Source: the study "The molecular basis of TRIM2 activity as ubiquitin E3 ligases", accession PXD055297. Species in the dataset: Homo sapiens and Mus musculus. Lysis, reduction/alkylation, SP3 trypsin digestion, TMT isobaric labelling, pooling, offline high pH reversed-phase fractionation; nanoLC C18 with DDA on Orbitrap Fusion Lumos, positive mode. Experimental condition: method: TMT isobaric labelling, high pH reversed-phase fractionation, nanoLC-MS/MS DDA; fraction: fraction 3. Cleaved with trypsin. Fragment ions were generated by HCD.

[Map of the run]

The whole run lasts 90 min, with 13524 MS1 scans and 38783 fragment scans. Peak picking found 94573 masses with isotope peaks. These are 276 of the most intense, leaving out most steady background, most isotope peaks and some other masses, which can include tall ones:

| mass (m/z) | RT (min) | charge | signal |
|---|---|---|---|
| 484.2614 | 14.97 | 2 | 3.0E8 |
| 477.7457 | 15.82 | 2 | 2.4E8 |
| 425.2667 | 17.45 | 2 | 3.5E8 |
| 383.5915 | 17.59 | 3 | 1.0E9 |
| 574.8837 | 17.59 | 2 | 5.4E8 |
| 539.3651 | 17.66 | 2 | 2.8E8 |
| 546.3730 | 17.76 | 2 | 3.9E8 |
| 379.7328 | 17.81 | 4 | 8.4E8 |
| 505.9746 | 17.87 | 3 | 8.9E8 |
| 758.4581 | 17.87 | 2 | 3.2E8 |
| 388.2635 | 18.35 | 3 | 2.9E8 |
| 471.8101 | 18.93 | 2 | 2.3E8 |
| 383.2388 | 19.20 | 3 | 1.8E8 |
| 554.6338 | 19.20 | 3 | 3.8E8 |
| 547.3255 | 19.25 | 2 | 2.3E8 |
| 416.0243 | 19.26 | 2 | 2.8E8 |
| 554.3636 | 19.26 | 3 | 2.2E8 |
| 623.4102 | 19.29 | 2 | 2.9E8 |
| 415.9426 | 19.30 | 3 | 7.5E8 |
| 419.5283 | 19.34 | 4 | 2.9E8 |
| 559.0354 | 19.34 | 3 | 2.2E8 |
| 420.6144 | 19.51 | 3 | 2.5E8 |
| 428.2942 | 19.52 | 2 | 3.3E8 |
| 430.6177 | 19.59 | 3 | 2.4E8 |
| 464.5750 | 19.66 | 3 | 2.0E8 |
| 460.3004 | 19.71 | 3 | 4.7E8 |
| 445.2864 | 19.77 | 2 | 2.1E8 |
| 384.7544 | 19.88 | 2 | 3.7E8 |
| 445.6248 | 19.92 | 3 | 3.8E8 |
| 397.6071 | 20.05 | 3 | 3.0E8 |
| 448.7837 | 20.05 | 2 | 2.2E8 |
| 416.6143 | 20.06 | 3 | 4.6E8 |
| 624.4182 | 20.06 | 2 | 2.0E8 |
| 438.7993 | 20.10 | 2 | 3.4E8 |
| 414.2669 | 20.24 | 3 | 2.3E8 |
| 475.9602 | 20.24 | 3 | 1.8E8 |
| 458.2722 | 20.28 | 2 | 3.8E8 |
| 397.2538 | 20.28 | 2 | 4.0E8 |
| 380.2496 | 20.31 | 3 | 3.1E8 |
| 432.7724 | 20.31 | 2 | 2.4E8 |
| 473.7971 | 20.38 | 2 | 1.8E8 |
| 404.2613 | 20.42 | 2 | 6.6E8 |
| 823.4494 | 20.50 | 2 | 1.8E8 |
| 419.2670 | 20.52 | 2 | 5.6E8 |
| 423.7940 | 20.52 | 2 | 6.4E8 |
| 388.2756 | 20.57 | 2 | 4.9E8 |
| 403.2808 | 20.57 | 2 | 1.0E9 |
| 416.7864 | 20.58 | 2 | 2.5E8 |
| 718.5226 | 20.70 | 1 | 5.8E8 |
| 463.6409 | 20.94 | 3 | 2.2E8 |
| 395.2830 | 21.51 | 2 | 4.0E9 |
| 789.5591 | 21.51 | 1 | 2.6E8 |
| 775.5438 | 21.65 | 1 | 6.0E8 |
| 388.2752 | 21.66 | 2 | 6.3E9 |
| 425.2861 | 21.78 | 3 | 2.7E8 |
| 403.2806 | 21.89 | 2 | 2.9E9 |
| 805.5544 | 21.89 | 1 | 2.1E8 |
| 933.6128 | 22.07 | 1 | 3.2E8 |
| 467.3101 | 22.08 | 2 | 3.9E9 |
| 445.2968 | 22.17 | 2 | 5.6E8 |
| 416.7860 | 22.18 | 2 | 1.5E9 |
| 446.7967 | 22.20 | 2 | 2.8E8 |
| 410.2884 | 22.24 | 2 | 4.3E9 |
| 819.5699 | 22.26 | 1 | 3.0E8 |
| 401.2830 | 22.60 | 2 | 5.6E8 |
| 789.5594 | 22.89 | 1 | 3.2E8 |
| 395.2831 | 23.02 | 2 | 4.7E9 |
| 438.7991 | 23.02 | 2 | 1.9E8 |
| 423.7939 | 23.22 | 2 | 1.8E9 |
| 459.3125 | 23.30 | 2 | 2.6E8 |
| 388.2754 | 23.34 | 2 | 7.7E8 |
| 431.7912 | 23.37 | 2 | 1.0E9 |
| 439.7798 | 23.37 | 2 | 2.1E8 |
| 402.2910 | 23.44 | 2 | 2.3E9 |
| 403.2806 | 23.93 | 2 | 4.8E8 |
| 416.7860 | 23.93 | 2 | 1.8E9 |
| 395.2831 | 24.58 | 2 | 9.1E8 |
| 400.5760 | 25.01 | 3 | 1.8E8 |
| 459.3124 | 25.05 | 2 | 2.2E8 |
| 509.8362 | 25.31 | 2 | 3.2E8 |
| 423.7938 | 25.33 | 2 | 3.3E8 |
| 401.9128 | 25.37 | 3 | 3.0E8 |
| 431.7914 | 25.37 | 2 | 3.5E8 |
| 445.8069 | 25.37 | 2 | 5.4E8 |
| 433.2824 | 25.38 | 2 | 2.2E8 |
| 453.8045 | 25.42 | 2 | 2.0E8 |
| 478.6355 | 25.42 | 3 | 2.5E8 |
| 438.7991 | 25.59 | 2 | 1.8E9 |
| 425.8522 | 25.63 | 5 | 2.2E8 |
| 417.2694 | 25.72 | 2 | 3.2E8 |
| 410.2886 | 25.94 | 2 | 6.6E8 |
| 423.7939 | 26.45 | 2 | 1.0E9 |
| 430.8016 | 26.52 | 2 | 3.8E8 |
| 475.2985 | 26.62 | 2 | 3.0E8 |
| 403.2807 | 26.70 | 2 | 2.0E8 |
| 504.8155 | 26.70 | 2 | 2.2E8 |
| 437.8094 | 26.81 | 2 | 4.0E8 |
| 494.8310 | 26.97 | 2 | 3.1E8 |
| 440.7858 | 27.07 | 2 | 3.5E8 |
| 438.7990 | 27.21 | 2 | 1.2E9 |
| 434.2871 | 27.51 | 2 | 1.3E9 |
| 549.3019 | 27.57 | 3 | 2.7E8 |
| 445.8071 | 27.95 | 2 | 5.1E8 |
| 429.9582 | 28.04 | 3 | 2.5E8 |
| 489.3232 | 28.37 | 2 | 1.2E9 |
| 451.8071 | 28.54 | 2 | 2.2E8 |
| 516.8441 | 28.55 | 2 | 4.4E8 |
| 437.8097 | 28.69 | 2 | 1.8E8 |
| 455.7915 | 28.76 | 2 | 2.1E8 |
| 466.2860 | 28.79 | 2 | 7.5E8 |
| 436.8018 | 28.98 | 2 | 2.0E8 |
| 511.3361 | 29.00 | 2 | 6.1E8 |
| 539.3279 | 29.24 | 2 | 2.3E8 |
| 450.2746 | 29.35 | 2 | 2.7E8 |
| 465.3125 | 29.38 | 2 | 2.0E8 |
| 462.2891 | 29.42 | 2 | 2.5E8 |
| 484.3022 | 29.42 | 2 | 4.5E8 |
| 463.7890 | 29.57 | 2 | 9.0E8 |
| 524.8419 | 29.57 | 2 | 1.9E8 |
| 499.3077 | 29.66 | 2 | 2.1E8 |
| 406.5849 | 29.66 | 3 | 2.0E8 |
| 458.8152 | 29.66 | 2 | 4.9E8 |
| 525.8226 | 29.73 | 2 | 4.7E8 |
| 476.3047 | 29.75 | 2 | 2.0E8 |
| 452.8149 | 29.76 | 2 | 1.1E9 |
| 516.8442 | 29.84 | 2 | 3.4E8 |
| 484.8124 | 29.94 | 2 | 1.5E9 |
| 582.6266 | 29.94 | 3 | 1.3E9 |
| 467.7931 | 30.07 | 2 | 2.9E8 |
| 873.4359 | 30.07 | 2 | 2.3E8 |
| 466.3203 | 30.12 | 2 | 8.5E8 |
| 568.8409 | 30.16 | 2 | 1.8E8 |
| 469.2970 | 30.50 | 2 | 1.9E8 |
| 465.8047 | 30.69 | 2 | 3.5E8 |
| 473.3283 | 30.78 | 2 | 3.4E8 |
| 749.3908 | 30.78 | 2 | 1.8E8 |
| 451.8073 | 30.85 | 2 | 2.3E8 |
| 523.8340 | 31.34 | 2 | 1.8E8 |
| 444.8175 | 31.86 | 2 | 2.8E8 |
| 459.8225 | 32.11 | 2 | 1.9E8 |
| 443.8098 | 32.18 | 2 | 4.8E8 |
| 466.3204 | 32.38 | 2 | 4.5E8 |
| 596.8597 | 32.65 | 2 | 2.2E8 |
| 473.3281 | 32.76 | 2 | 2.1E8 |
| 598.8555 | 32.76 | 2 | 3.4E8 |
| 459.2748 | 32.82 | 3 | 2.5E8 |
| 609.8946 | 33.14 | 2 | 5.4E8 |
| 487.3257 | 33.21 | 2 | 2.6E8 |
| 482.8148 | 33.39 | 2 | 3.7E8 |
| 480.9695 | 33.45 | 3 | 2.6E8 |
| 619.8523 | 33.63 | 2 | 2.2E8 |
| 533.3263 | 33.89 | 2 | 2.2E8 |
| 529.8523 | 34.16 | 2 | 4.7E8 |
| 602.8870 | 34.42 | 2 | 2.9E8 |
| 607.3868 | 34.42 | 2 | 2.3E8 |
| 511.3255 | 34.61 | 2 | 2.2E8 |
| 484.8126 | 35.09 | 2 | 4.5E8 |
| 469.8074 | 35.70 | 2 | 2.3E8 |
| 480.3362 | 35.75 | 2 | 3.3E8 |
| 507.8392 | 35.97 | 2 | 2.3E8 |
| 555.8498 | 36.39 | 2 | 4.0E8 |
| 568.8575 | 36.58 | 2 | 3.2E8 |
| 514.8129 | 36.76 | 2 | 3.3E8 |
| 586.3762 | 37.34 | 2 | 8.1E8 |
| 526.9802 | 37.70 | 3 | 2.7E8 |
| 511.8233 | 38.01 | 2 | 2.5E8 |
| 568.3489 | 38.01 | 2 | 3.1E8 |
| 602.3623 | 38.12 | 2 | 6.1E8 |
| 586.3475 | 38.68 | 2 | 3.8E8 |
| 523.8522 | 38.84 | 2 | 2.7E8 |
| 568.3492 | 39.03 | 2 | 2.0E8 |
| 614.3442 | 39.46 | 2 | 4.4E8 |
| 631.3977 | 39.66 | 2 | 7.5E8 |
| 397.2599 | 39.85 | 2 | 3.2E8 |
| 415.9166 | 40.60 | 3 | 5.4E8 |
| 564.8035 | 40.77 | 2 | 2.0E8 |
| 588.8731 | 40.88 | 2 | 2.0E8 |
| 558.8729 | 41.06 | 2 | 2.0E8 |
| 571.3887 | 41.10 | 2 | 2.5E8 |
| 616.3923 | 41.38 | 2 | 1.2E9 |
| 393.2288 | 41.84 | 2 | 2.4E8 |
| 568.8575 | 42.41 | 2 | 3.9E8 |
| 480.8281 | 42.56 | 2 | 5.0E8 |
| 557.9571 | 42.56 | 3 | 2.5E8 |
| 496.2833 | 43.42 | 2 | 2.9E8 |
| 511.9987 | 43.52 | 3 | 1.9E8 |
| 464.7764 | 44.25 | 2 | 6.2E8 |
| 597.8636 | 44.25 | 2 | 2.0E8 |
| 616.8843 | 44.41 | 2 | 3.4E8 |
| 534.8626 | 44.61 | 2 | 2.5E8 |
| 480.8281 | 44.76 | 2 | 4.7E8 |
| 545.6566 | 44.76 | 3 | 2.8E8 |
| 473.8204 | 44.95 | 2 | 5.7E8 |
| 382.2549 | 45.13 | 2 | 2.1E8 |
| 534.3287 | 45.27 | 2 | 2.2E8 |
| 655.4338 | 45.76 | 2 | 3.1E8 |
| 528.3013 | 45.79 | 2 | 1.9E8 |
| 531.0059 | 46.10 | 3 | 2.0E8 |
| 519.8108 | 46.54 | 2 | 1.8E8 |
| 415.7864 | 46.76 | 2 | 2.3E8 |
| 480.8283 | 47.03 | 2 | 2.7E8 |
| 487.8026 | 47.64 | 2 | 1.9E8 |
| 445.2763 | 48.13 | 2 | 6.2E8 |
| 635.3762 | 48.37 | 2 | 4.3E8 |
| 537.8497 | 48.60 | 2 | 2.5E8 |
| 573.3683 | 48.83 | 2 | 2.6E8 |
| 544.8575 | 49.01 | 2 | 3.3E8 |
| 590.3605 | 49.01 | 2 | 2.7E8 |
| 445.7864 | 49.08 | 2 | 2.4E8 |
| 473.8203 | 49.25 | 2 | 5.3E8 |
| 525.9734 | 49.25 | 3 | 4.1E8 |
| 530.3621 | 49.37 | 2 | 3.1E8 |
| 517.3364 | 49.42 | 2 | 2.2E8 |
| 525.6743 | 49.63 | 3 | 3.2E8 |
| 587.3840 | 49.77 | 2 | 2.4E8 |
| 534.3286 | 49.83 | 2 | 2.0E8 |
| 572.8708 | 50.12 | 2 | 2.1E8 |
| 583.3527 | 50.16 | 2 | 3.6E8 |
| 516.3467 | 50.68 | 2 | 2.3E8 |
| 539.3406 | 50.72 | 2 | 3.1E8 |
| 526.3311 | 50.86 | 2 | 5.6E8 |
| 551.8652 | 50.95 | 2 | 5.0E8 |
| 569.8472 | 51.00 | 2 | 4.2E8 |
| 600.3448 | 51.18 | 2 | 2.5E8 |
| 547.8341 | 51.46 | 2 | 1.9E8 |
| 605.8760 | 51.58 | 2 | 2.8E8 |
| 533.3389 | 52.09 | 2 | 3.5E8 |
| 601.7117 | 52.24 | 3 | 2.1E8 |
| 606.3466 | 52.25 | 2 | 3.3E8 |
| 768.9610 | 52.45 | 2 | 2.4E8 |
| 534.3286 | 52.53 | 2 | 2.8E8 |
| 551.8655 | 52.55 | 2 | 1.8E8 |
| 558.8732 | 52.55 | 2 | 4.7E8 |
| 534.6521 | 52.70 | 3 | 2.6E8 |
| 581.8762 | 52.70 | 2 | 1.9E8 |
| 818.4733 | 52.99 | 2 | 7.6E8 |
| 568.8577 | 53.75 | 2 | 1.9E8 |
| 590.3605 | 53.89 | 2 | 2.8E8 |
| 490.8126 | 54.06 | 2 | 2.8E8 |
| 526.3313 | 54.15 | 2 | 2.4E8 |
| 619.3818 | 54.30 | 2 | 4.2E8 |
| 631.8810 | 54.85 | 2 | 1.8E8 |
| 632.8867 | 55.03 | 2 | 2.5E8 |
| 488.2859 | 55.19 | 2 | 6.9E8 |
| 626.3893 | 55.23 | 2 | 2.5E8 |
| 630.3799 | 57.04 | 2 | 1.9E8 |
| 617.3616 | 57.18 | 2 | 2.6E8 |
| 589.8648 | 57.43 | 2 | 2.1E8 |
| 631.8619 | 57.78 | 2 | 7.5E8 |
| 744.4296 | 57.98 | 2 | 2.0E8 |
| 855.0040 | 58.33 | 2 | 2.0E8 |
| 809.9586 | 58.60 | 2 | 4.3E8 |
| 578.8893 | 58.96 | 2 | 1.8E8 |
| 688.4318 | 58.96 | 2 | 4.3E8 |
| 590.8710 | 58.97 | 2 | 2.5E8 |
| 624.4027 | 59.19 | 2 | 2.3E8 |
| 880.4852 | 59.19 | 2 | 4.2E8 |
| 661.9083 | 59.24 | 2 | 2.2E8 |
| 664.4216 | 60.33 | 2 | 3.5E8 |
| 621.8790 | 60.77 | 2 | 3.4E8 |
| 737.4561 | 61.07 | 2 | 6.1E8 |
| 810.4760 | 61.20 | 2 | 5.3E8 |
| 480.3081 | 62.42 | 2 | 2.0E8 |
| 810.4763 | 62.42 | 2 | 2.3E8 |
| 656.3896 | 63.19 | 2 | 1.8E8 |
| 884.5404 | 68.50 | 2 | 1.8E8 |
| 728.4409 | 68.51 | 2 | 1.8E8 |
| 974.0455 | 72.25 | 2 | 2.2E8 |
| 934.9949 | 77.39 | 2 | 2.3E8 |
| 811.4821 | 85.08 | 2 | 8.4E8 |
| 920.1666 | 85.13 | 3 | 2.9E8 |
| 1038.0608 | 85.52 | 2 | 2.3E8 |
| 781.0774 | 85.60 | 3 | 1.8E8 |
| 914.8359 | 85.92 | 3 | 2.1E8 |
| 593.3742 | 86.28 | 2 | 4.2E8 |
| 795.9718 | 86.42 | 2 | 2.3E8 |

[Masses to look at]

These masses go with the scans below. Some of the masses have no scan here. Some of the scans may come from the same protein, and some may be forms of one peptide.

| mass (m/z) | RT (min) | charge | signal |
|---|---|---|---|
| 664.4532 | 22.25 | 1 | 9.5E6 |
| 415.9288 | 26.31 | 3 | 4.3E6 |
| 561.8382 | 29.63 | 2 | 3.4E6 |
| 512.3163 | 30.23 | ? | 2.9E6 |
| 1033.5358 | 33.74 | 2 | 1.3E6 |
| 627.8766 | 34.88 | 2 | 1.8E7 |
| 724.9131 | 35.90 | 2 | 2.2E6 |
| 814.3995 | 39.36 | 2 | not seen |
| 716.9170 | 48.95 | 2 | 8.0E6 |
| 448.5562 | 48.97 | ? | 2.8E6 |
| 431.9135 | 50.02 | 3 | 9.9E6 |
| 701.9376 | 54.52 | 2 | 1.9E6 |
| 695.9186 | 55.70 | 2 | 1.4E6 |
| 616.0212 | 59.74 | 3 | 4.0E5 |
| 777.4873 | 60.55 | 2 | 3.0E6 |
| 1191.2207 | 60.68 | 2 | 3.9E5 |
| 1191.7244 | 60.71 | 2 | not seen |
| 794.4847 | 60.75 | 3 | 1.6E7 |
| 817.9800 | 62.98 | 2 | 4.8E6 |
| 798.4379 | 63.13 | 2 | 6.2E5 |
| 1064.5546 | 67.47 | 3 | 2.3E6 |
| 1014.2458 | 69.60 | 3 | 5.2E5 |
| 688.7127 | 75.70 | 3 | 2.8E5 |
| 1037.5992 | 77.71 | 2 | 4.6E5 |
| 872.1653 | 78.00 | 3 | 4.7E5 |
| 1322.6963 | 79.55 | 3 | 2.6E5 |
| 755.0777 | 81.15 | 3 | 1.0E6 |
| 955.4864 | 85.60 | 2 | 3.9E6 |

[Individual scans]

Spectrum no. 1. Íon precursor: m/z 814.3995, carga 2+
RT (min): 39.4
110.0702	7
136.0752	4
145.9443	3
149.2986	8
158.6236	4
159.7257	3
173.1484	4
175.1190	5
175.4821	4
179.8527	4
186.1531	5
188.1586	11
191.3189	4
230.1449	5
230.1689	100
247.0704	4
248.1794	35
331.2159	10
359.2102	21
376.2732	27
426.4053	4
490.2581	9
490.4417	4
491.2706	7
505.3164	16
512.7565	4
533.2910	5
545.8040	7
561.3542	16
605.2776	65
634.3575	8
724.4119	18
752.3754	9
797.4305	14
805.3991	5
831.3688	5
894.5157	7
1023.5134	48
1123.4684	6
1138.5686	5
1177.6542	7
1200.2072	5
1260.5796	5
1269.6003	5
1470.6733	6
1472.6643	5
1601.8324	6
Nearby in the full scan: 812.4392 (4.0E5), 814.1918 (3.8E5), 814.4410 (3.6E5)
Top hit: (tmt)-EMDPEYEEK(tmt) (firm, 99%)
Source protein: SWI/SNF-related matrix-associated actin-dependent regulator of chromatin subfamily A member 1 (Smarca1, Q6PGB8)
Peak assignments:
136.0752	imm Y
230.1689	cleaved tag
331.2159	a1
359.2102	b1
376.2732	y1
490.2581	b2
505.3164	y2
605.2776	b3
634.3575	y3
797.4305	y4
805.3991	prec-H2O++
831.3688	b5
1023.5134	y6
1123.4684	b7
1269.6003	y8

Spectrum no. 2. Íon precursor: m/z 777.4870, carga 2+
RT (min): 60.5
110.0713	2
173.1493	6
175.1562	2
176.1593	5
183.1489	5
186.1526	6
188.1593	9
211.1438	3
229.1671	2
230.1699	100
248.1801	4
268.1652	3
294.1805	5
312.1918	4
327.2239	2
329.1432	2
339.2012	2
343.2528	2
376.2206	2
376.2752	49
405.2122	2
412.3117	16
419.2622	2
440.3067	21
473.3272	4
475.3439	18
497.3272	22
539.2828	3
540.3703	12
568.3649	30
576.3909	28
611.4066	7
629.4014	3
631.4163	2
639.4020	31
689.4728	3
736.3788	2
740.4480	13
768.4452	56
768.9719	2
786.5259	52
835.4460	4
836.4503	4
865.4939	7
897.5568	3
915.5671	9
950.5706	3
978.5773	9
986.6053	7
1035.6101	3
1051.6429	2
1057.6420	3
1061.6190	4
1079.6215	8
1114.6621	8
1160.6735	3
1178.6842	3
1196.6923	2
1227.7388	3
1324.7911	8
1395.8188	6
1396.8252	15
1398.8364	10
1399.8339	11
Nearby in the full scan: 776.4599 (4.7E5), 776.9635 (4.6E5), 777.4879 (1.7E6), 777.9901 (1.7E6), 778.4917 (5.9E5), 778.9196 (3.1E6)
Top hit: (tmt)-PLGAAEPITVK(tmt) (firm, 99%)
Source protein: ELAV-like protein 3 (Elavl3, Q60900)
Peak assignments:
183.1489	internal PI-CO
211.1438	internal PI
230.1699	cleaved tag
294.1805	internal PIT-H2O
312.1918	internal PIT
327.2239	b1
329.1432	internal GAAE
376.2752	y1
412.3117	a2
440.3067	b2
475.3439	y2
497.3272	b3
540.3703	a4
568.3649	b4
576.3909	y3
611.4066	a5
639.4020	b5
689.4728	y4
740.4480	a6
768.4452	b6
768.9719	prec-NH3++
786.5259	y5
865.4939	b7
897.5568	y6-H2O
915.5671	y6
978.5773	b8
986.6053	y7
1057.6420	y8
1061.6190	b9-H2O
1079.6215	b9
1114.6621	y9
1160.6735	b10-H2O
1178.6842	b10
1227.7388	y10

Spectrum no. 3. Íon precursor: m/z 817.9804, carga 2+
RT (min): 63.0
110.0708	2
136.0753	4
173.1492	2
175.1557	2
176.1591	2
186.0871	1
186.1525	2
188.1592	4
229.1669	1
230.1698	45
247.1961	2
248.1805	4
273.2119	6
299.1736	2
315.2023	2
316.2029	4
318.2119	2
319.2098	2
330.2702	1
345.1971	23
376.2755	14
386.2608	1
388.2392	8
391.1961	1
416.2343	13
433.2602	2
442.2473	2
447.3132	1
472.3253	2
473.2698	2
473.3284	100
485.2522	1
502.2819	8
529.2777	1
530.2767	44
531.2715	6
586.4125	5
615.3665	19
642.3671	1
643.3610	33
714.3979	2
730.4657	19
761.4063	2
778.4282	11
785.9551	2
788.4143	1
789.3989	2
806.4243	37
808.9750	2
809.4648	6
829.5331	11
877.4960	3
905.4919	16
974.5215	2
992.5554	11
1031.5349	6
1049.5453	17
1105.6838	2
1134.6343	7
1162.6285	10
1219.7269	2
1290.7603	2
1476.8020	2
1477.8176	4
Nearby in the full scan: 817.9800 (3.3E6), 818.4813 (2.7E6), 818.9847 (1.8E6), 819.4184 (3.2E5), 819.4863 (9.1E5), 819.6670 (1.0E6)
Top hit: (tmt)-DANLYVSGLPK(tmt) (firm, 99%)
Source protein: ELAV-like protein 3 (Elavl3, Q60900) (or a close relative)
Peak assignments:
136.0753	imm Y
186.0871	internal AN
230.1698	cleaved tag
299.1736	internal ANL
345.1971	b1
376.2755	y1
388.2392	a2
391.1961	internal NLY
416.2343	b2
473.3284	y2
502.2819	a3
530.2767	b3
586.4125	y3
615.3665	a4
643.3610	b4
730.4657	y5
778.4282	a5
788.4143	b5-H2O
789.3989	b5-NH3
806.4243	b5
808.9750	prec-H2O++
809.4648	prec-NH3++
829.5331	y6
877.4960	a6
905.4919	b6
974.5215	b7-H2O
1031.5349	b8-H2O
1049.5453	b8
1105.6838	y8
1134.6343	a9
1162.6285	b9
1219.7269	y9
1290.7603	y10

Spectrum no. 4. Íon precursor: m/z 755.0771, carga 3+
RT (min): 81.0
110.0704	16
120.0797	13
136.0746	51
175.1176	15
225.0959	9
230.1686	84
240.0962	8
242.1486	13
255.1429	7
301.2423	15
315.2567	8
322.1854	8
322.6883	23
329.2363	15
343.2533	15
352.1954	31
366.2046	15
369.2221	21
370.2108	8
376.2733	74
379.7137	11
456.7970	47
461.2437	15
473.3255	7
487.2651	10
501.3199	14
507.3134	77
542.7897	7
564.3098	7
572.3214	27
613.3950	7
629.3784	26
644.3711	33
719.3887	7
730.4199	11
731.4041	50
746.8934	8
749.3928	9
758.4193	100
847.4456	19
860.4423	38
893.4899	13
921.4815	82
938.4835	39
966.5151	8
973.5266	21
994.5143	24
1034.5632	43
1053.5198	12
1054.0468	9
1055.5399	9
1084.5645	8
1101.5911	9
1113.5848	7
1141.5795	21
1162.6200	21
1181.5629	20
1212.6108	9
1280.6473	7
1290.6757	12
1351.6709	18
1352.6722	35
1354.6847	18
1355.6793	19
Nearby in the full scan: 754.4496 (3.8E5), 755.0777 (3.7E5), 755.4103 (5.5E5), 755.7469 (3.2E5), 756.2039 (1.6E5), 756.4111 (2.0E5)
Top hit: (tmt)-LGTQEYLQQLESHMK(tmt) (firm, 99%)
Source protein: Enhancer of mRNA-decapping protein 4 (Edc4, Q3UJB9)
Peak assignments:
110.0704	imm H
136.0746	imm Y
225.0959	internal SH
230.1686	cleaved tag
242.1486	internal LQ
315.2567	a1
322.6883	y3++
343.2533	b1
366.2046	y4++
376.2733	y1
473.3255	a3
487.2651	y6++
501.3199	b3
507.3134	y2
629.3784	b4
644.3711	y3
730.4199	a5
731.4041	y4
749.3928	prec-NH3+++
758.4193	b5
860.4423	y5
893.4899	a6
921.4815	b6
973.5266	y6
1034.5632	b7
1084.5645	y7-NH3
1101.5911	y7
1162.6200	b8
1212.6108	y8-NH3
1290.6757	b9

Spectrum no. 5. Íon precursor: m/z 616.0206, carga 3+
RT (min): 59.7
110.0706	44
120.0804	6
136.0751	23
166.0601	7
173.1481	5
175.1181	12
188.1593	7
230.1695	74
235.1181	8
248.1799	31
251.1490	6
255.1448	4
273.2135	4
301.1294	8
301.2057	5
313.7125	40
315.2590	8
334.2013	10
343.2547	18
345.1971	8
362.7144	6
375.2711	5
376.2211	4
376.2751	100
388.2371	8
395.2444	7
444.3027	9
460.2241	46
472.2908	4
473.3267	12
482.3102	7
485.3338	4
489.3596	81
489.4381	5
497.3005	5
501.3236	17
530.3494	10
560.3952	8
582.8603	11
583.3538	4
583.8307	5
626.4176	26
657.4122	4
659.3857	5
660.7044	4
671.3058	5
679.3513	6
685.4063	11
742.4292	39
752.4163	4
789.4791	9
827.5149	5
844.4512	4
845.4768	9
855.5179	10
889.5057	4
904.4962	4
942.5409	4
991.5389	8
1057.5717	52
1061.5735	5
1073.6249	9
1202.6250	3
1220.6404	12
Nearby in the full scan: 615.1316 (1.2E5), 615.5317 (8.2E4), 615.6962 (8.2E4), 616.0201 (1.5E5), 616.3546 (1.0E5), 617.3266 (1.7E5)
Top hit: (tmt)-LTGPSGLSDYHLK(tmt) (firm, 99%)
Source protein: Inositol 1,4,5-trisphosphate receptor-interacting protein (Itprip, Q3TNL8)
Peak assignments:
110.0706	imm H
136.0751	imm Y
230.1695	cleaved tag
251.1490	internal HL
301.1294	internal YH
313.7125	y3++
315.2590	a1
343.2547	b1
376.2751	y1
395.2444	y4++
444.3027	b2
473.3267	a3
489.3596	y2
501.3236	b3
626.4176	y3
657.4122	a5
679.3513	b11++
685.4063	b5
742.4292	b6
789.4791	y4
827.5149	a7
855.5179	b7
942.5409	b8
991.5389	y6
1057.5717	b9
1202.6250	b10-H2O
1220.6404	b10

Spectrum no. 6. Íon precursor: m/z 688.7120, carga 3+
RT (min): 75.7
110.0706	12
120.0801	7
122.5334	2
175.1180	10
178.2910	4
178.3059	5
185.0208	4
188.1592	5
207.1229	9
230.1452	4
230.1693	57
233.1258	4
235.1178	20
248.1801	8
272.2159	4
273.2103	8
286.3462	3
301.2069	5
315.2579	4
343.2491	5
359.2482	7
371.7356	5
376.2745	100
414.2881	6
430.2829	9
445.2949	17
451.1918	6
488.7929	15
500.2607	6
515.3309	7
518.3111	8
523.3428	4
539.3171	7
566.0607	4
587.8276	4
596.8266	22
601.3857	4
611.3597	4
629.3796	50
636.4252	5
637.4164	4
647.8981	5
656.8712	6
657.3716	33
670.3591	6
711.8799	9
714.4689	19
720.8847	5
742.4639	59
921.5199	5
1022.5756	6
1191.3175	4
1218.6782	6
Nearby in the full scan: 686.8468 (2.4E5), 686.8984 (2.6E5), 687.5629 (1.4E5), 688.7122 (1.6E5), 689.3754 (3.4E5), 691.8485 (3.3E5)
Top hit: none found

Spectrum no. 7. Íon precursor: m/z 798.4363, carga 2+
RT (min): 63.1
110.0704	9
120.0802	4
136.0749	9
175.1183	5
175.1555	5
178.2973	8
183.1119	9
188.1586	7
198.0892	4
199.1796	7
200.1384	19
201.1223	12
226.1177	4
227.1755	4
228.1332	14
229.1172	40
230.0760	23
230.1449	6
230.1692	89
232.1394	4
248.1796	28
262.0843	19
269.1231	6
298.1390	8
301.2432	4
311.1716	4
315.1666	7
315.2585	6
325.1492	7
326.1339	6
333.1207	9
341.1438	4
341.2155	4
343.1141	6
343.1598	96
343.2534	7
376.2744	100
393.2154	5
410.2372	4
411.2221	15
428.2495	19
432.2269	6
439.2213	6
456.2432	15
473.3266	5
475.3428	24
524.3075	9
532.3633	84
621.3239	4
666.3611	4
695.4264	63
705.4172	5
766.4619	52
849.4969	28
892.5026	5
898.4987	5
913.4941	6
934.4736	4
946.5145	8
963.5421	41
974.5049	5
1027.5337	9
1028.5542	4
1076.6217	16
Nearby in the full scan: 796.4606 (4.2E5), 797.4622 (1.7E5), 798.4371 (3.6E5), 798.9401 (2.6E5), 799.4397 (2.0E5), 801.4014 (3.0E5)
Top hit: LDNLLNM(ox)AYGVK(tmt) (firm, 99%)
Source protein: ELAV-like protein 3 (Elavl3, Q60900) (or a close relative)
Peak assignments:
136.0749	imm Y
199.1796	internal LL-CO
200.1384	internal NL-CO
201.1223	a2
227.1755	internal LL
228.1332	internal NL
229.1172	b2
230.0760	internal DN
230.1692	cleaved tag
262.0843	internal NM(ox)
315.1666	a3
325.1492	b3-H2O
326.1339	b3-NH3
333.1207	internal NM(ox)A
341.2155	internal NLL
343.1598	b3
376.2744	y1
428.2495	a4
439.2213	b4-NH3
456.2432	b4
475.3428	y2
532.3633	y3
695.4264	y4
766.4619	y5
849.4969	y6-CH4SO
913.4941	y6
963.5421	y7-CH4SO
1027.5337	y7
1076.6217	y8-CH4SO

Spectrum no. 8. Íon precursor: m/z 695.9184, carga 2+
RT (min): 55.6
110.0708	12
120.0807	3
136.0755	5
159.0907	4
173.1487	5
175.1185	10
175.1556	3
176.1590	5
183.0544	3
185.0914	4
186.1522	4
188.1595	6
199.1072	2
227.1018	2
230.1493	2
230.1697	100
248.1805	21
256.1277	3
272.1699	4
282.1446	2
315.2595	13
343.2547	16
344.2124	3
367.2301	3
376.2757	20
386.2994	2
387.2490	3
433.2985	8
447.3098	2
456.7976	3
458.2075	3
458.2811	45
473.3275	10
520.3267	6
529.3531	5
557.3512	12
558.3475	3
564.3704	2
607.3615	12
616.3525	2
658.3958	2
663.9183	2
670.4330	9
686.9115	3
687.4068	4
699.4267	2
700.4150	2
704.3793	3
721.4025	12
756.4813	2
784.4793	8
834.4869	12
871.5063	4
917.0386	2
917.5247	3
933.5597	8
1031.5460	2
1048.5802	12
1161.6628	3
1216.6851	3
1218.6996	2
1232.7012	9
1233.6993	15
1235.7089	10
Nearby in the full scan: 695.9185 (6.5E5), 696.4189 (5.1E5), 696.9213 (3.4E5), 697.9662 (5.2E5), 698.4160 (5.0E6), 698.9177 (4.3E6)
Top hit: (tmt)-IDVLNSSGK(tmt) (firm, 99%)
Source protein: SWI/SNF-related matrix-associated actin-dependent regulator of chromatin subfamily A member 1 (Smarca1, Q6PGB8)
Peak assignments:
230.1697	cleaved tag
315.2595	a1
343.2547	b1
376.2757	y1
433.2985	y2
458.2811	b2
520.3267	y3
529.3531	a3
557.3512	b3
607.3615	y4
670.4330	b4
686.9115	prec-H2O++
687.4068	prec-NH3++
704.3793	y5-NH3
721.4025	y5
756.4813	a5
784.4793	b5
834.4869	y6
871.5063	b6
933.5597	y7
1031.5460	y8-NH3
1048.5802	y8

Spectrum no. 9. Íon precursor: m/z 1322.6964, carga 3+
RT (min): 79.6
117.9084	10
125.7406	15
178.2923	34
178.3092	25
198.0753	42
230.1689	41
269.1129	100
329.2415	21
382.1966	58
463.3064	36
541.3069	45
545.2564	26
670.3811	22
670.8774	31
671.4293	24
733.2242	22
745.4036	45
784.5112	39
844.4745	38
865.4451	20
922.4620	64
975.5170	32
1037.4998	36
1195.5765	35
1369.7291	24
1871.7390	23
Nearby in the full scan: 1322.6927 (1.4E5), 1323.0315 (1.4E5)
Top hit: (tmt)-VTQILGAM(ox)ESQVGGGPAGPALPNGPLLGTN(deam)GATDDSK(tmt) (tentative, 55%)
Source protein: ELAV-like protein 3 (Elavl3, Q60900), if the peptide is right
Peak assignments:
230.1689	cleaved tag
329.2415	b1
463.3064	y2
671.4293	b4
784.5112	b5
865.4451	y6
922.4620	y7
1037.4998	y8
1195.5765	y10

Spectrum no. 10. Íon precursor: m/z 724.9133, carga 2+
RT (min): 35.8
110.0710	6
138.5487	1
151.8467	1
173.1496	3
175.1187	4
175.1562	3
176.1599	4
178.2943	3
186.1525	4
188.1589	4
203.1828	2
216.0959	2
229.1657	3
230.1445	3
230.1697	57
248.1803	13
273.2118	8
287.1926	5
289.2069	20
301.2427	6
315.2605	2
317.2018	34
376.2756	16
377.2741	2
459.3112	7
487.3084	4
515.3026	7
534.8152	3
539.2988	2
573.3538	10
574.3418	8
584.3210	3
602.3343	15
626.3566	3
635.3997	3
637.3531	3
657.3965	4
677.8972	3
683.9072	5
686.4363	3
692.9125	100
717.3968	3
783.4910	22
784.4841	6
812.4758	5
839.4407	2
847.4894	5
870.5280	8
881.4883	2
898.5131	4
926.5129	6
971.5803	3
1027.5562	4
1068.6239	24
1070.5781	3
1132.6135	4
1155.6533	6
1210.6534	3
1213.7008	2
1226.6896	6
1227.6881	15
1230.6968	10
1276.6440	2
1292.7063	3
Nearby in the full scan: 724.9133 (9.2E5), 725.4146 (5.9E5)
Top hit: (tmt)-SPTSPLNM(ox)K(tmt) (firm, 99%)
Source protein: SWI/SNF-related matrix-associated actin-dependent regulator of chromatin subfamily A member 1 (Smarca1, Q6PGB8)
Peak assignments:
230.1697	cleaved tag
289.2069	a1
317.2018	b1
376.2756	y1
459.3112	y2-CH4SO
487.3084	a3
515.3026	b3
573.3538	y3-CH4SO
574.3418	a4
584.3210	b4-H2O
602.3343	b4
637.3531	y3
686.4363	y4-CH4SO
692.9125	prec-CH4SO++
783.4910	y5-CH4SO
812.4758	b6
847.4894	y5
870.5280	y6-CH4SO
898.5131	a7
926.5129	b7
1068.6239	y8-CH4SO
1132.6135	y8

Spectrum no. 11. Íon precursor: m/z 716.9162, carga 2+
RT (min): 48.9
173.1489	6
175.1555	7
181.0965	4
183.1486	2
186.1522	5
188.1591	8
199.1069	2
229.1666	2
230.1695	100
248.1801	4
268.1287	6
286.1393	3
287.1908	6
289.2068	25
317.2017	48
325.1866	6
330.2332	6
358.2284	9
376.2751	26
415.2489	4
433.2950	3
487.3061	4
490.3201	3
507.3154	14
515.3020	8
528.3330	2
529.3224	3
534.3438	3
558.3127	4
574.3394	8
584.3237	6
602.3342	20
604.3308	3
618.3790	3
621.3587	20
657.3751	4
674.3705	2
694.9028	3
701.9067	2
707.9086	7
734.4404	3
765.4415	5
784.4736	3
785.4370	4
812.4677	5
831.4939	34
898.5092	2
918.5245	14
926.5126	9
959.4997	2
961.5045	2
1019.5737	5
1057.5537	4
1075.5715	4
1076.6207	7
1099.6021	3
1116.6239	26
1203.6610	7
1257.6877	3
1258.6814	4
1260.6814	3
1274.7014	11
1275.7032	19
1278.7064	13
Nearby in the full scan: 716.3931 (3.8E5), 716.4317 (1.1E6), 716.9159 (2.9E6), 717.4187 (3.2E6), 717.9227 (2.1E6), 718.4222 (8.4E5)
Against scan 10, this peptide measures about 15.99 Da lighter. Recurring here: that scan's b1, b3, b4, b6, b7 and y1. Moved by the same mass: scan 10's y3 to 621.3587, y5 to 831.4939, y8 to 1116.6239.
Top hit: (tmt)-SPTSPLNMK(tmt) (firm, 99%)
Source protein: SWI/SNF-related matrix-associated actin-dependent regulator of chromatin subfamily A member 1 (Smarca1, Q6PGB8)
Peak assignments:
181.0965	internal PT-H2O
199.1069	internal PT
230.1695	cleaved tag
268.1287	internal PTS-H2O
286.1393	internal PTS
289.2068	a1
317.2017	b1
325.1866	internal PLN
376.2751	y1
487.3061	a3
507.3154	y2
515.3020	b3
574.3394	a4
584.3237	b4-H2O
602.3342	b4
604.3308	y3-NH3
621.3587	y3
707.9086	prec-H2O++
734.4404	y4
784.4736	a6
812.4677	b6
831.4939	y5
918.5245	y6
926.5126	b7
1019.5737	y7
1057.5537	b8
1099.6021	y8-NH3
1116.6239	y8

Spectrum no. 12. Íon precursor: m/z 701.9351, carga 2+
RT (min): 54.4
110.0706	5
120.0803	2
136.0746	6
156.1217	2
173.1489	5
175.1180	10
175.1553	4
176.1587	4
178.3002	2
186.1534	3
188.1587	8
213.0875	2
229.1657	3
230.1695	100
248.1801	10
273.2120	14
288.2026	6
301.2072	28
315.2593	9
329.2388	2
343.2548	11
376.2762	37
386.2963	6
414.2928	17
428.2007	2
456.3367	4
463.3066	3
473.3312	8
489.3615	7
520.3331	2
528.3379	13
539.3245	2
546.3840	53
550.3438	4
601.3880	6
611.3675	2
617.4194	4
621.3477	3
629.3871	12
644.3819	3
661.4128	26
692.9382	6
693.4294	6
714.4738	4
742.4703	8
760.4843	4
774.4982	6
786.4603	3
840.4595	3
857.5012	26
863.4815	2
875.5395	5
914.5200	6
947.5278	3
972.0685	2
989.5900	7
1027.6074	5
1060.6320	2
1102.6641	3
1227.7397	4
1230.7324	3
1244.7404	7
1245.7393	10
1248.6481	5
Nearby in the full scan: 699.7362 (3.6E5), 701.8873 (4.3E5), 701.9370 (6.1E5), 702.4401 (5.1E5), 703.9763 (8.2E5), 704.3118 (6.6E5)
Top hit: (tmt)-AINTLN(deam)GLK(tmt) (firm, 99%)
Source protein: ELAV-like protein 3 (Elavl3, Q60900)
Peak assignments:
230.1695	cleaved tag
273.2120	a1
301.2072	b1
376.2762	y1
386.2963	a2
414.2928	b2
489.3615	y2
528.3379	b3
546.3840	y3
601.3880	a4
611.3675	b4-H2O
629.3871	b4
644.3819	y4-NH3
661.4128	y4
692.9382	prec-H2O++
693.4294	prec-NH3++
714.4738	a5
742.4703	b5
774.4982	y5
840.4595	b6-NH3
857.5012	b6
875.5395	y6
914.5200	b7
989.5900	y7
1027.6074	b8
1102.6641	y8

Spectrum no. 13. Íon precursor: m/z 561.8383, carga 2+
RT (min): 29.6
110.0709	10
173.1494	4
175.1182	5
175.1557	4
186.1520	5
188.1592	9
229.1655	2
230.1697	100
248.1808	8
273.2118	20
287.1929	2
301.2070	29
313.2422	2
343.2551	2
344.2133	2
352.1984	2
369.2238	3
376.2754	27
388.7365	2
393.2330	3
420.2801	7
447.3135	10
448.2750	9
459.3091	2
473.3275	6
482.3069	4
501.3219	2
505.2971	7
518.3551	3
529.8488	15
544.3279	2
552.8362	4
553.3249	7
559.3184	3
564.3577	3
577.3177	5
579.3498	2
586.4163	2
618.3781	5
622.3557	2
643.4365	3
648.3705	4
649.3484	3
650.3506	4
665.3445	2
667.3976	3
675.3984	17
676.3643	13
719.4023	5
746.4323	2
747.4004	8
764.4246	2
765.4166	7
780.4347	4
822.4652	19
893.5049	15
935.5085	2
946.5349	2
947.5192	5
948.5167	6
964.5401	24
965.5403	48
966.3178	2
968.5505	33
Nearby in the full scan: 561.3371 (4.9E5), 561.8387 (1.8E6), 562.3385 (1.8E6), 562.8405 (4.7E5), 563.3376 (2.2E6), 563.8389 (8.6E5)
Top hit: (tmt)-AFGGNAK(tmt) (good, 95%)
Source protein: Interferon-stimulated 20 kDa exonuclease-like 2 (Isg20l2, Q3U1G5)
Peak assignments:
230.1697	cleaved tag
273.2118	a1
301.2070	b1
376.2754	y1
420.2801	a2
447.3135	y2
448.2750	b2
505.2971	b3
544.3279	y3-NH3
552.8362	prec-H2O++
553.3249	prec-NH3++
618.3781	y4
648.3705	a5
675.3984	y5
676.3643	b5
719.4023	a6
747.4004	b6
822.4652	y6

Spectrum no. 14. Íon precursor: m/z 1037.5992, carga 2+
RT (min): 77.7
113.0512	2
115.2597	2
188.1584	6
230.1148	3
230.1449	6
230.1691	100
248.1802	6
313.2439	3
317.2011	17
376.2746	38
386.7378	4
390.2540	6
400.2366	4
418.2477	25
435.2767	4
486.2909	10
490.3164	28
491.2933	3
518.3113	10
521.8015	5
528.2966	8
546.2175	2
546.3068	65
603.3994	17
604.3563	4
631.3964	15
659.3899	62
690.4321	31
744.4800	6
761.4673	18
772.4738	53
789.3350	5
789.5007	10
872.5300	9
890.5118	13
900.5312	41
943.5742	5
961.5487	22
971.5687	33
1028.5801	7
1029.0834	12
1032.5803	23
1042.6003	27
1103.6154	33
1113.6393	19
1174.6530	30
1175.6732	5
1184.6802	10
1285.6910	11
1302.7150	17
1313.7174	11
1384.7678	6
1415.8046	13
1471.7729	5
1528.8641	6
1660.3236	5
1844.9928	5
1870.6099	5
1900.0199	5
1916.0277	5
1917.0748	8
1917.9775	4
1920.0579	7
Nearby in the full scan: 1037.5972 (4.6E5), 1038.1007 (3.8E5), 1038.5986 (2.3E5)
Top hit: (tmt)-STQLLQAAAAEASLNK(tmt) (firm, 99%)
Source protein: AP2-associated protein kinase 1 (Aak1, Q3UHJ0)
Peak assignments:
230.1148	internal TQ
230.1691	cleaved tag
317.2011	b1
376.2746	y1
390.2540	a2
400.2366	b2-H2O
418.2477	b2
490.3164	y2
518.3113	a3
528.2966	b3-H2O
546.3068	b3
603.3994	y3
631.3964	a4
659.3899	b4
690.4321	y4
744.4800	a5
761.4673	y5
772.4738	b5
890.5118	y6
900.5312	b6
943.5742	a7
961.5487	y7
971.5687	b7
1028.5801	prec-H2O++
1029.0834	prec-NH3++
1032.5803	y8
1042.6003	b8
1103.6154	y9
1113.6393	b9
1174.6530	y10
1184.6802	b10
1285.6910	y11-NH3
1302.7150	y11
1313.7174	b11
1384.7678	b12
1415.8046	y12

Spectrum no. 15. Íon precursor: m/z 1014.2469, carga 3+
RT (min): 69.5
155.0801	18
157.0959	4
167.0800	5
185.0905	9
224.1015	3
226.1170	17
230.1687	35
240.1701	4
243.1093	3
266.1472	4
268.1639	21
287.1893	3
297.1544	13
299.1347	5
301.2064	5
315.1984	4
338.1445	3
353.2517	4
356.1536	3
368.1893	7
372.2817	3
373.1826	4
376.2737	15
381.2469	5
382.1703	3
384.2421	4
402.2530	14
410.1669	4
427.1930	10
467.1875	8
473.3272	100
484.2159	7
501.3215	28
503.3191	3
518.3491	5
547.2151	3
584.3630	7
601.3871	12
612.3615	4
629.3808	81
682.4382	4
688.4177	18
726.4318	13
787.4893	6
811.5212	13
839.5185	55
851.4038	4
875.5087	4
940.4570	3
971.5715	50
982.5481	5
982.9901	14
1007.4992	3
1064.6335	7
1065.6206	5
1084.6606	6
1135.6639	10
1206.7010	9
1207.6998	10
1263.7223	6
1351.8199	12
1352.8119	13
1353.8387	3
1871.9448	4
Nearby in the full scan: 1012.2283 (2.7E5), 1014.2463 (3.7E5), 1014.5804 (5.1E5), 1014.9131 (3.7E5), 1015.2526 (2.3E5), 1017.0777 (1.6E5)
Top hit: (tmt)-ATVQPLPQAAGPSNQPGLLPSVSQPK(tmt) (firm, 99%)
Source protein: AP2-associated protein kinase 1 (Aak1, Q3UHJ0)
Peak assignments:
155.0801	internal GP
157.0959	internal PS-CO
167.0800	internal PS-H2O
185.0905	internal PS
226.1170	internal QP
230.1687	cleaved tag
243.1093	internal NQ
268.1639	internal PGL
297.1544	internal PQA
299.1347	internal PSN
301.2064	b1
356.1536	internal GPSN
368.1893	internal PQAA
376.2737	y1
381.2469	internal PGLL
384.2421	b2-H2O
402.2530	b2
427.1930	internal PSNQ
473.3272	y2
501.3215	b3
584.3630	y3-NH3
601.3871	y3
629.3808	b4
688.4177	y4
726.4318	b5
787.4893	y5
811.5212	a6
839.5185	b6
971.5715	y7
1064.6335	b8
1084.6606	y8
1135.6639	b9
1206.7010	b10
1207.6998	b10 isotope
1263.7223	b11
1351.8199	y11
1352.8119	y11 isotope

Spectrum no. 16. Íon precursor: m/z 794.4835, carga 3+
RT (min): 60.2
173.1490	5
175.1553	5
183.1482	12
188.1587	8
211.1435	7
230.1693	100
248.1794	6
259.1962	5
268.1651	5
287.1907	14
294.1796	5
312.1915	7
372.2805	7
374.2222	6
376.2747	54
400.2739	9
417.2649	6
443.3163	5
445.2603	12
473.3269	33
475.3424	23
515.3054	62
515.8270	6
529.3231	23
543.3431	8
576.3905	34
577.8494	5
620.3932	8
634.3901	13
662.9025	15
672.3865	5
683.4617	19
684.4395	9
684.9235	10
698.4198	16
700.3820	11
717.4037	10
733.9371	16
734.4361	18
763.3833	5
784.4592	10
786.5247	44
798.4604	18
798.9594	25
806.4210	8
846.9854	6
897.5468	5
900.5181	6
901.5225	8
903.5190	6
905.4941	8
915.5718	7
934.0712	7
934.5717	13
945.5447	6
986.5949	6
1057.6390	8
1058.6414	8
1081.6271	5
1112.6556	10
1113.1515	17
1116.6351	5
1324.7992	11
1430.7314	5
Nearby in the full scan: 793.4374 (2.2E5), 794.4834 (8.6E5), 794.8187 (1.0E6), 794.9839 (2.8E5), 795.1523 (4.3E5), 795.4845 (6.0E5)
Against scan 2, the neutral mass is about 827.47 Da heavier. Shared peaks include scan 2's y1, y2, y3, y5 and y6. Moved by the same mass: that scan's b3 to 1324.7992 (b9 here).
Top hit: (tmt)-GLN(deam)GQK(tmt)PLGAAEPITVK(tmt) (firm, 99%)
Source protein: ELAV-like protein 3 (Elavl3, Q60900)
Peak assignments:
183.1482	internal PL-CO
211.1435	internal PL
230.1693	cleaved tag
259.1962	a1
268.1651	internal PLG
287.1907	b1
294.1796	internal PIT-H2O
312.1915	internal PIT
372.2805	a2
376.2747	y1
400.2739	b2
475.3424	y2
515.3054	b3
529.3231	b6++
543.3431	internal GQK(tmt)
576.3905	y3
577.8494	b7++
634.3901	b8++
662.9025	b9++
672.3865	a5
698.4198	b10++
700.3820	b5
733.9371	b11++
734.4361	b11++ isotope
786.5247	y5
798.4604	b12++
798.9594	b12++ isotope
846.9854	b13++
903.5190	b14++
915.5718	y6
934.0712	y14++
934.5717	y14++ isotope
945.5447	b15-NH3++
1057.6390	b6
1058.6414	b6 isotope
1324.7992	b9

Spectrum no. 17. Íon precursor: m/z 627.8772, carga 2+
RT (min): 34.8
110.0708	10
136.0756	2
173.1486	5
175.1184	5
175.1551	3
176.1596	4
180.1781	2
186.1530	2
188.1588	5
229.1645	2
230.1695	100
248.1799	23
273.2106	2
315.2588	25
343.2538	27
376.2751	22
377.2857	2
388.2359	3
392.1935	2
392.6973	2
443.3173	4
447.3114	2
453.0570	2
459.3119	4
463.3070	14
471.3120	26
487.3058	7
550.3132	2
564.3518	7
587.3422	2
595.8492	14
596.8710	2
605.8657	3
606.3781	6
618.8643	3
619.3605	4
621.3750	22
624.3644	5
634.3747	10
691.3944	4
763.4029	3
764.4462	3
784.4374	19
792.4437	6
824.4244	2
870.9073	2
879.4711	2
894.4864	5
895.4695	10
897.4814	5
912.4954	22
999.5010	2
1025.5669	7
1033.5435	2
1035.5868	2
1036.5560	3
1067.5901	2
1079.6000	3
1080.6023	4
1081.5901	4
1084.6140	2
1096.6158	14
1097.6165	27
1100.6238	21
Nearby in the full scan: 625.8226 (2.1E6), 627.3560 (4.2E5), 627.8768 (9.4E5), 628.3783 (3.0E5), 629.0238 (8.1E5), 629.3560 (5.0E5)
Top hit: (tmt)-IQYGTSK(tmt) (firm, 99%)
Source protein: SWI/SNF-related matrix-associated actin-dependent regulator of chromatin subfamily A member 1 (Smarca1, Q6PGB8)
Peak assignments:
136.0756	imm Y
230.1695	cleaved tag
315.2588	a1
343.2538	b1
376.2751	y1
443.3173	a2
463.3070	y2
471.3120	b2
564.3518	y3
606.3781	a3
618.8643	prec-H2O++
619.3605	prec-NH3++
621.3750	y4
634.3747	b3
691.3944	b4
764.4462	a5
784.4374	y5
792.4437	b5
879.4711	b6
894.4864	y6-H2O
895.4695	y6-NH3
912.4954	y6

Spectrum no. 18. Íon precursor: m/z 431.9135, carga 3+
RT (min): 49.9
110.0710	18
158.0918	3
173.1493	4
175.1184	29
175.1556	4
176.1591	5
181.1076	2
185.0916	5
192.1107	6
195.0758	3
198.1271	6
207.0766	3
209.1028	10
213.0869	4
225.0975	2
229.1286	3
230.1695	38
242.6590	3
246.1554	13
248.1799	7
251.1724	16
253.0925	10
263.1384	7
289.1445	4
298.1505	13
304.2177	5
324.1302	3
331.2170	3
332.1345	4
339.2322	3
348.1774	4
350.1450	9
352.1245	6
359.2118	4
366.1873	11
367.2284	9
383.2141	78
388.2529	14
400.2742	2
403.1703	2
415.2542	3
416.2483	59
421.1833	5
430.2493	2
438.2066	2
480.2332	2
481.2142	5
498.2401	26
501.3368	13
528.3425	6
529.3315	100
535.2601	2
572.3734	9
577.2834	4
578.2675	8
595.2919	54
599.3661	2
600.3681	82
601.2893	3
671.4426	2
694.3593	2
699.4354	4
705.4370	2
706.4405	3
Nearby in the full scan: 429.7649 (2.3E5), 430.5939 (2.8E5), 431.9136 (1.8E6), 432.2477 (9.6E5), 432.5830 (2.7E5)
Top hit: unidentified

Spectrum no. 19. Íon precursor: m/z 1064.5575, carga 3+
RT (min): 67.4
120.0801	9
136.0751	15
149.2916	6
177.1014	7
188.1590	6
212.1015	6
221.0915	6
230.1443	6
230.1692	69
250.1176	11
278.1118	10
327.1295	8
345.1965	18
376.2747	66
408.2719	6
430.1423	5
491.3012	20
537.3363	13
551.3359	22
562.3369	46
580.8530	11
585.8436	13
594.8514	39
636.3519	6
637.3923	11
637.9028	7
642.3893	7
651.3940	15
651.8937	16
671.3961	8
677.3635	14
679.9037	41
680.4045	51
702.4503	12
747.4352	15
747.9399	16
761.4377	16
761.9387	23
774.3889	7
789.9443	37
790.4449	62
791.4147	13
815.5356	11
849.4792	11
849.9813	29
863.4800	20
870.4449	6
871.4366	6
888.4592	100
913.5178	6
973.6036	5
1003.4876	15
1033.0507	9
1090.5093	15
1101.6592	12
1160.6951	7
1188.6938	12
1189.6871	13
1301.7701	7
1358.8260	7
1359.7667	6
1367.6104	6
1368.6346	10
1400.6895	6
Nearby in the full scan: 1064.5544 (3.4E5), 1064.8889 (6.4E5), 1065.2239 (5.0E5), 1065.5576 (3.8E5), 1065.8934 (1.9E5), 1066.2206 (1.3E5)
Top hit: (tmt)-DK(tmt)ITGQSLGYGFVNYSDPNDADK(tmt) (firm, 99%)
Source protein: ELAV-like protein 3 (Elavl3, Q60900)
Peak assignments:
120.0801	imm F
136.0751	imm Y
212.1015	internal PN
221.0915	internal GY
230.1692	cleaved tag
250.1176	internal NY-CO
278.1118	internal NY
327.1295	internal DPN
345.1965	b1
376.2747	y1
408.2719	b3++
491.3012	y2
551.3359	b6++
562.3369	y3
585.8436	b7-H2O++
594.8514	b7++
642.3893	b8-H2O++
651.3940	b8++
651.8937	b8++ isotope
671.3961	b9-NH3++
677.3635	y4
679.9037	b9++
680.4045	b9++ isotope
702.4503	b2
761.4377	b10++
761.9387	b10++ isotope
774.3889	y5-NH3
789.9443	b11++
790.4449	b11++ isotope
791.4147	y5
815.5356	b3
863.4800	b12++
870.4449	y6-H2O
871.4366	y6-NH3
888.4592	y6
973.6036	b5
1003.4876	y7
1090.5093	y8
1101.6592	b6
1160.6951	a7
1188.6938	b7
1189.6871	b7 isotope
1301.7701	b8
1367.6104	y10

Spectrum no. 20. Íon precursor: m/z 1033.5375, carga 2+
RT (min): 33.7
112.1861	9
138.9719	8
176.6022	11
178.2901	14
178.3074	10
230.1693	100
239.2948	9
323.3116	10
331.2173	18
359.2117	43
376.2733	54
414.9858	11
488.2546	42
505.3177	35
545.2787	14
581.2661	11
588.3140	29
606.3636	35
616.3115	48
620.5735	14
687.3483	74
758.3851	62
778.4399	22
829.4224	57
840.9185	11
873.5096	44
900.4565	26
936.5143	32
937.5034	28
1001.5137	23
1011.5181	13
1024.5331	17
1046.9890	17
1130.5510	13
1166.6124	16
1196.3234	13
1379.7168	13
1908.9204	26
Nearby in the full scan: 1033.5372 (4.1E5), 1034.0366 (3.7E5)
Top hit: (tmt)-EEGAAAAATEGTTATEK(tmt) (firm, 99%)
Source protein: SWI/SNF-related matrix-associated actin-dependent regulator of chromatin subfamily A member 1 (Smarca1, Q6PGB8)
Peak assignments:
230.1693	cleaved tag
331.2173	a1
359.2117	b1
376.2733	y1
488.2546	b2
505.3177	y2
545.2787	b3
588.3140	a4
606.3636	y3
616.3115	b4
687.3483	b5
758.3851	b6
778.4399	y5
829.4224	b7
900.4565	b8
936.5143	y7
1001.5137	b9
1024.5331	prec-H2O++
1130.5510	b10
1166.6124	y9
1379.7168	y12

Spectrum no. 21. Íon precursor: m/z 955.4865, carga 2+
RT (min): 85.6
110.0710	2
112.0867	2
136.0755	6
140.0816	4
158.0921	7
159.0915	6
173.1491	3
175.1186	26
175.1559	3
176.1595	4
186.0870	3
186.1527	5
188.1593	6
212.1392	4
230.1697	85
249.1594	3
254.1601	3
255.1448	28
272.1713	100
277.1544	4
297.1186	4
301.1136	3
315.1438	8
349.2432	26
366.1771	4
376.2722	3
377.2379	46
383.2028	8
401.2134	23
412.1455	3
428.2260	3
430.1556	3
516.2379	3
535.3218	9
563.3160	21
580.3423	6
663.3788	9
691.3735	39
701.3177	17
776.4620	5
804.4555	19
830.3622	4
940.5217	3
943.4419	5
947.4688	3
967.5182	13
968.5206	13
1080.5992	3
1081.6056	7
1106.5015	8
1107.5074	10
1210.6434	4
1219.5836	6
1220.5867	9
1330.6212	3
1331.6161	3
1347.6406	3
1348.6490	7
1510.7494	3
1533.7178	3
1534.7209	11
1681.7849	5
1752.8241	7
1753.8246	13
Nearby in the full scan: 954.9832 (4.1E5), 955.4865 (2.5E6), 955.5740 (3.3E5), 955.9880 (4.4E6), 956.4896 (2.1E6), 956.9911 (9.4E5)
Top hit: (tmt)-FWQIYIEGQDEPR (firm, 99%)
Source protein: Enhancer of mRNA-decapping protein 4 (Edc4, Q3UJB9)
Peak assignments:
112.0867	imm R-NH3
136.0755	imm Y
158.0921	y1-NH3
159.0915	imm W
175.1186	y1
186.0870	internal GQ
230.1697	cleaved tag
249.1594	internal IY-CO
254.1601	y2-H2O
255.1448	y2-NH3
272.1713	y2
277.1544	internal IY
301.1136	internal GQD
315.1438	internal WQ
349.2432	a1
377.2379	b1
383.2028	y3-H2O
401.2134	y3
428.2260	internal WQI
430.1556	internal EGQD
516.2379	y4
535.3218	a2
563.3160	b2
663.3788	a3
691.3735	b3
701.3177	y6
776.4620	a4
804.4555	b4
830.3622	y7
943.4419	y8
967.5182	b5
968.5206	b5 isotope
1080.5992	b6
1106.5015	y9
1107.5074	y9 isotope
1219.5836	y10
1330.6212	y11-NH3
1331.6161	y11-NH3 isotope
1347.6406	y11
1533.7178	y12

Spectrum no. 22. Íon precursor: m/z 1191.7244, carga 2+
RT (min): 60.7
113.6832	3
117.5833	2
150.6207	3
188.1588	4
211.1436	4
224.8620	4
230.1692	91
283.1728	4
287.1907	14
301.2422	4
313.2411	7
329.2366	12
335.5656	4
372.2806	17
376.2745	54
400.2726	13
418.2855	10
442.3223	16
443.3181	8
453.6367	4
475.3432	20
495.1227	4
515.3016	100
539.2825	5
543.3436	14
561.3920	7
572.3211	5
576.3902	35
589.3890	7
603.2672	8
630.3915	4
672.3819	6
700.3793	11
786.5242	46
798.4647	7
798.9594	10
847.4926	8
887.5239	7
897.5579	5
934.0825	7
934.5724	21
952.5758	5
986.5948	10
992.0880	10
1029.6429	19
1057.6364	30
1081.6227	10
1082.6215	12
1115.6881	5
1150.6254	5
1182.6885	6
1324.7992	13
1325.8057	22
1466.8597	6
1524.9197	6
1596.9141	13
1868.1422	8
Top hit: (tmt)-GLN(deam)GQK(tmt)PLGAAEPITVK(tmt) via the M+1 peak (good, 90%)
Source protein: ELAV-like protein 3 (Elavl3, Q60900)
Peak assignments:
211.1436	internal PL
230.1692	cleaved tag
287.1907	b1
372.2806	a2
376.2745	y1
400.2726	b2
475.3432	y2
515.3016	b3
539.2825	internal PLGAAE
543.3436	internal GQK(tmt)
572.3211	b4
576.3902	y3
672.3819	a5
700.3793	b5
786.5242	y5
798.4647	b12++
798.9594	b12++ isotope
897.5579	y6-H2O
934.0825	y14++
986.5948	y7
1029.6429	a6
1057.6364	b6
1324.7992	b9
1325.8057	b9 isotope
1466.8597	b11

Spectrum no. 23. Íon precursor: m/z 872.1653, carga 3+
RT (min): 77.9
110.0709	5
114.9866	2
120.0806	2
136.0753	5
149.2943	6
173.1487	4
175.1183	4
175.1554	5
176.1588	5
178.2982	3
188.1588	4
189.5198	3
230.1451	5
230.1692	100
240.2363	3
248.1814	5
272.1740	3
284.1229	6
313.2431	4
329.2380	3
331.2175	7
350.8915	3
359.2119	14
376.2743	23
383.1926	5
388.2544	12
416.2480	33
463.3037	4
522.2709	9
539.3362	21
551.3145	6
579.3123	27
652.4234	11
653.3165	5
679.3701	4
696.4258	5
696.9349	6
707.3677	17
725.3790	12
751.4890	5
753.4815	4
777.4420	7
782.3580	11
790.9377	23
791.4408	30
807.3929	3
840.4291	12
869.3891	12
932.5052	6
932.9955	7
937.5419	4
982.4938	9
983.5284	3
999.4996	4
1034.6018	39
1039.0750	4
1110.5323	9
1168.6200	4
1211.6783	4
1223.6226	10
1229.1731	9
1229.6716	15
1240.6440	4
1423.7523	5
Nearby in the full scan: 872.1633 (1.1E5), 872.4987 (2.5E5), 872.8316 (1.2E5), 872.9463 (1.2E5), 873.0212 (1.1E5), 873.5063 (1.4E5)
Top hit: (tmt)-EYMESLQLK(tmt)PGEVIYK(tmt) (firm, 99%)
Source protein: Palmitoyltransferase ZDHHC7 (Zdhhc7, Q91WU6)
Peak assignments:
136.0753	imm Y
230.1692	cleaved tag
284.1229	internal PGE
331.2175	a1
359.2119	b1
376.2743	y1
383.1926	internal PGEV
522.2709	b2
539.3362	y2
652.4234	y3
653.3165	b3
696.4258	y8++
751.4890	y4
782.3580	b4
790.9377	b9++
791.4408	b9++ isotope
869.3891	b5
932.5052	b12++
937.5419	y6
1034.6018	y7
1110.5323	b7
1223.6226	b8

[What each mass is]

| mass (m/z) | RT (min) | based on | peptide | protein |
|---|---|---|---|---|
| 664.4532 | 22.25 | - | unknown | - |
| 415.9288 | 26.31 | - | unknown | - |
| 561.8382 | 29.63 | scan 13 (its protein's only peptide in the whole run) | (tmt)-AFGGNAK(tmt) | Isg20l2 (rests on one peptide) |
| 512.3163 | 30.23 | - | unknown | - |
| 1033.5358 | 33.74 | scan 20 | (tmt)-EEGAAAAATEGTTATEK(tmt) | Smarca1 |
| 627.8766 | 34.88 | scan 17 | (tmt)-IQYGTSK(tmt) | Smarca1 |
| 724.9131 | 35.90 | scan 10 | (tmt)-SPTSPLNM(ox)K(tmt) | Smarca1 |
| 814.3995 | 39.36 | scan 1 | (tmt)-EMDPEYEEK(tmt) | Smarca1 |
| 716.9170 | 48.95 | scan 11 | (tmt)-SPTSPLNMK(tmt) | Smarca1 |
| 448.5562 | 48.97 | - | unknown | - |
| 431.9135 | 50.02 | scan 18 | unknown | - |
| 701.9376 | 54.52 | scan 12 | (tmt)-AINTLN(deam)GLK(tmt) | Elavl3 |
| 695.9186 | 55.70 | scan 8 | (tmt)-IDVLNSSGK(tmt) | Smarca1 |
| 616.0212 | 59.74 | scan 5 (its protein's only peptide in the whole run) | (tmt)-LTGPSGLSDYHLK(tmt) | Itprip (rests on one peptide) |
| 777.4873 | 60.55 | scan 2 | (tmt)-PLGAAEPITVK(tmt) | Elavl3 |
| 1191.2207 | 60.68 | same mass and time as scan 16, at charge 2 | (tmt)-GLN(deam)GQK(tmt)PLGAAEPITVK(tmt) | Elavl3 |
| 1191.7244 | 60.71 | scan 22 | (tmt)-GLN(deam)GQK(tmt)PLGAAEPITVK(tmt) via the M+1 peak | Elavl3 |
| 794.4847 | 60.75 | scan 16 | (tmt)-GLN(deam)GQK(tmt)PLGAAEPITVK(tmt) | Elavl3 |
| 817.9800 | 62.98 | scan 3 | (tmt)-DANLYVSGLPK(tmt) | Elavl3 (or a close relative) |
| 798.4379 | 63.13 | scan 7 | LDNLLNM(ox)AYGVK(tmt) | Elavl3 (or a close relative) |
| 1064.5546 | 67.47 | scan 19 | (tmt)-DK(tmt)ITGQSLGYGFVNYSDPNDADK(tmt) | Elavl3 |
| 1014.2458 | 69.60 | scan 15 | (tmt)-ATVQPLPQAAGPSNQPGLLPSVSQPK(tmt) | Aak1 |
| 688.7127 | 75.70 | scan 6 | unknown | - |
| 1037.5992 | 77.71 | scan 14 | (tmt)-STQLLQAAAAEASLNK(tmt) | Aak1 |
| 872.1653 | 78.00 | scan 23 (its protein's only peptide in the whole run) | (tmt)-EYMESLQLK(tmt)PGEVIYK(tmt) | Zdhhc7 (rests on one peptide) |
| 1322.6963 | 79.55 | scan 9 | (tmt)-VTQILGAM(ox)ESQVGGGPAGPALPNGPLLGTN(deam)GATDDSK(tmt) (uncertain) | Elavl3, if the peptide is right |
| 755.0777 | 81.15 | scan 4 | (tmt)-LGTQEYLQQLESHMK(tmt) | Edc4 |
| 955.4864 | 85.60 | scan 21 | (tmt)-FWQIYIEGQDEPR | Edc4 |

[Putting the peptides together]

- Scans 1, 8, 10, 11, 17 and 20: 5 peptides of SWI/SNF-related matrix-associated actin-dependent regulator of chromatin subfamily A member 1 (Smarca1, Q6PGB8). These scans cover residues 36-52, 77-85, 120-128, 439-447 and 944-950 of its 1046 residues.
- Scans 2, 3, 7, 12, 16, 19 and 22: 6 peptides of ELAV-like protein 3 (Elavl3, Q60900). These scans cover residues 73-104, 124-134, 185-201 and 239-250 of its 367 residues. 2 of the peptides could also come from a close relative. Scan 9 may belong here too.
- Scans 4 and 21: 2 peptides of Enhancer of mRNA-decapping protein 4 (Edc4, Q3UJB9). These scans cover residues 323-335 and 1148-1162 of its 1406 residues.
- Scans 14 and 15: 2 peptides of AP2-associated protein kinase 1 (Aak1, Q3UHJ0). These scans cover residues 394-419 and 650-665 of its 959 residues.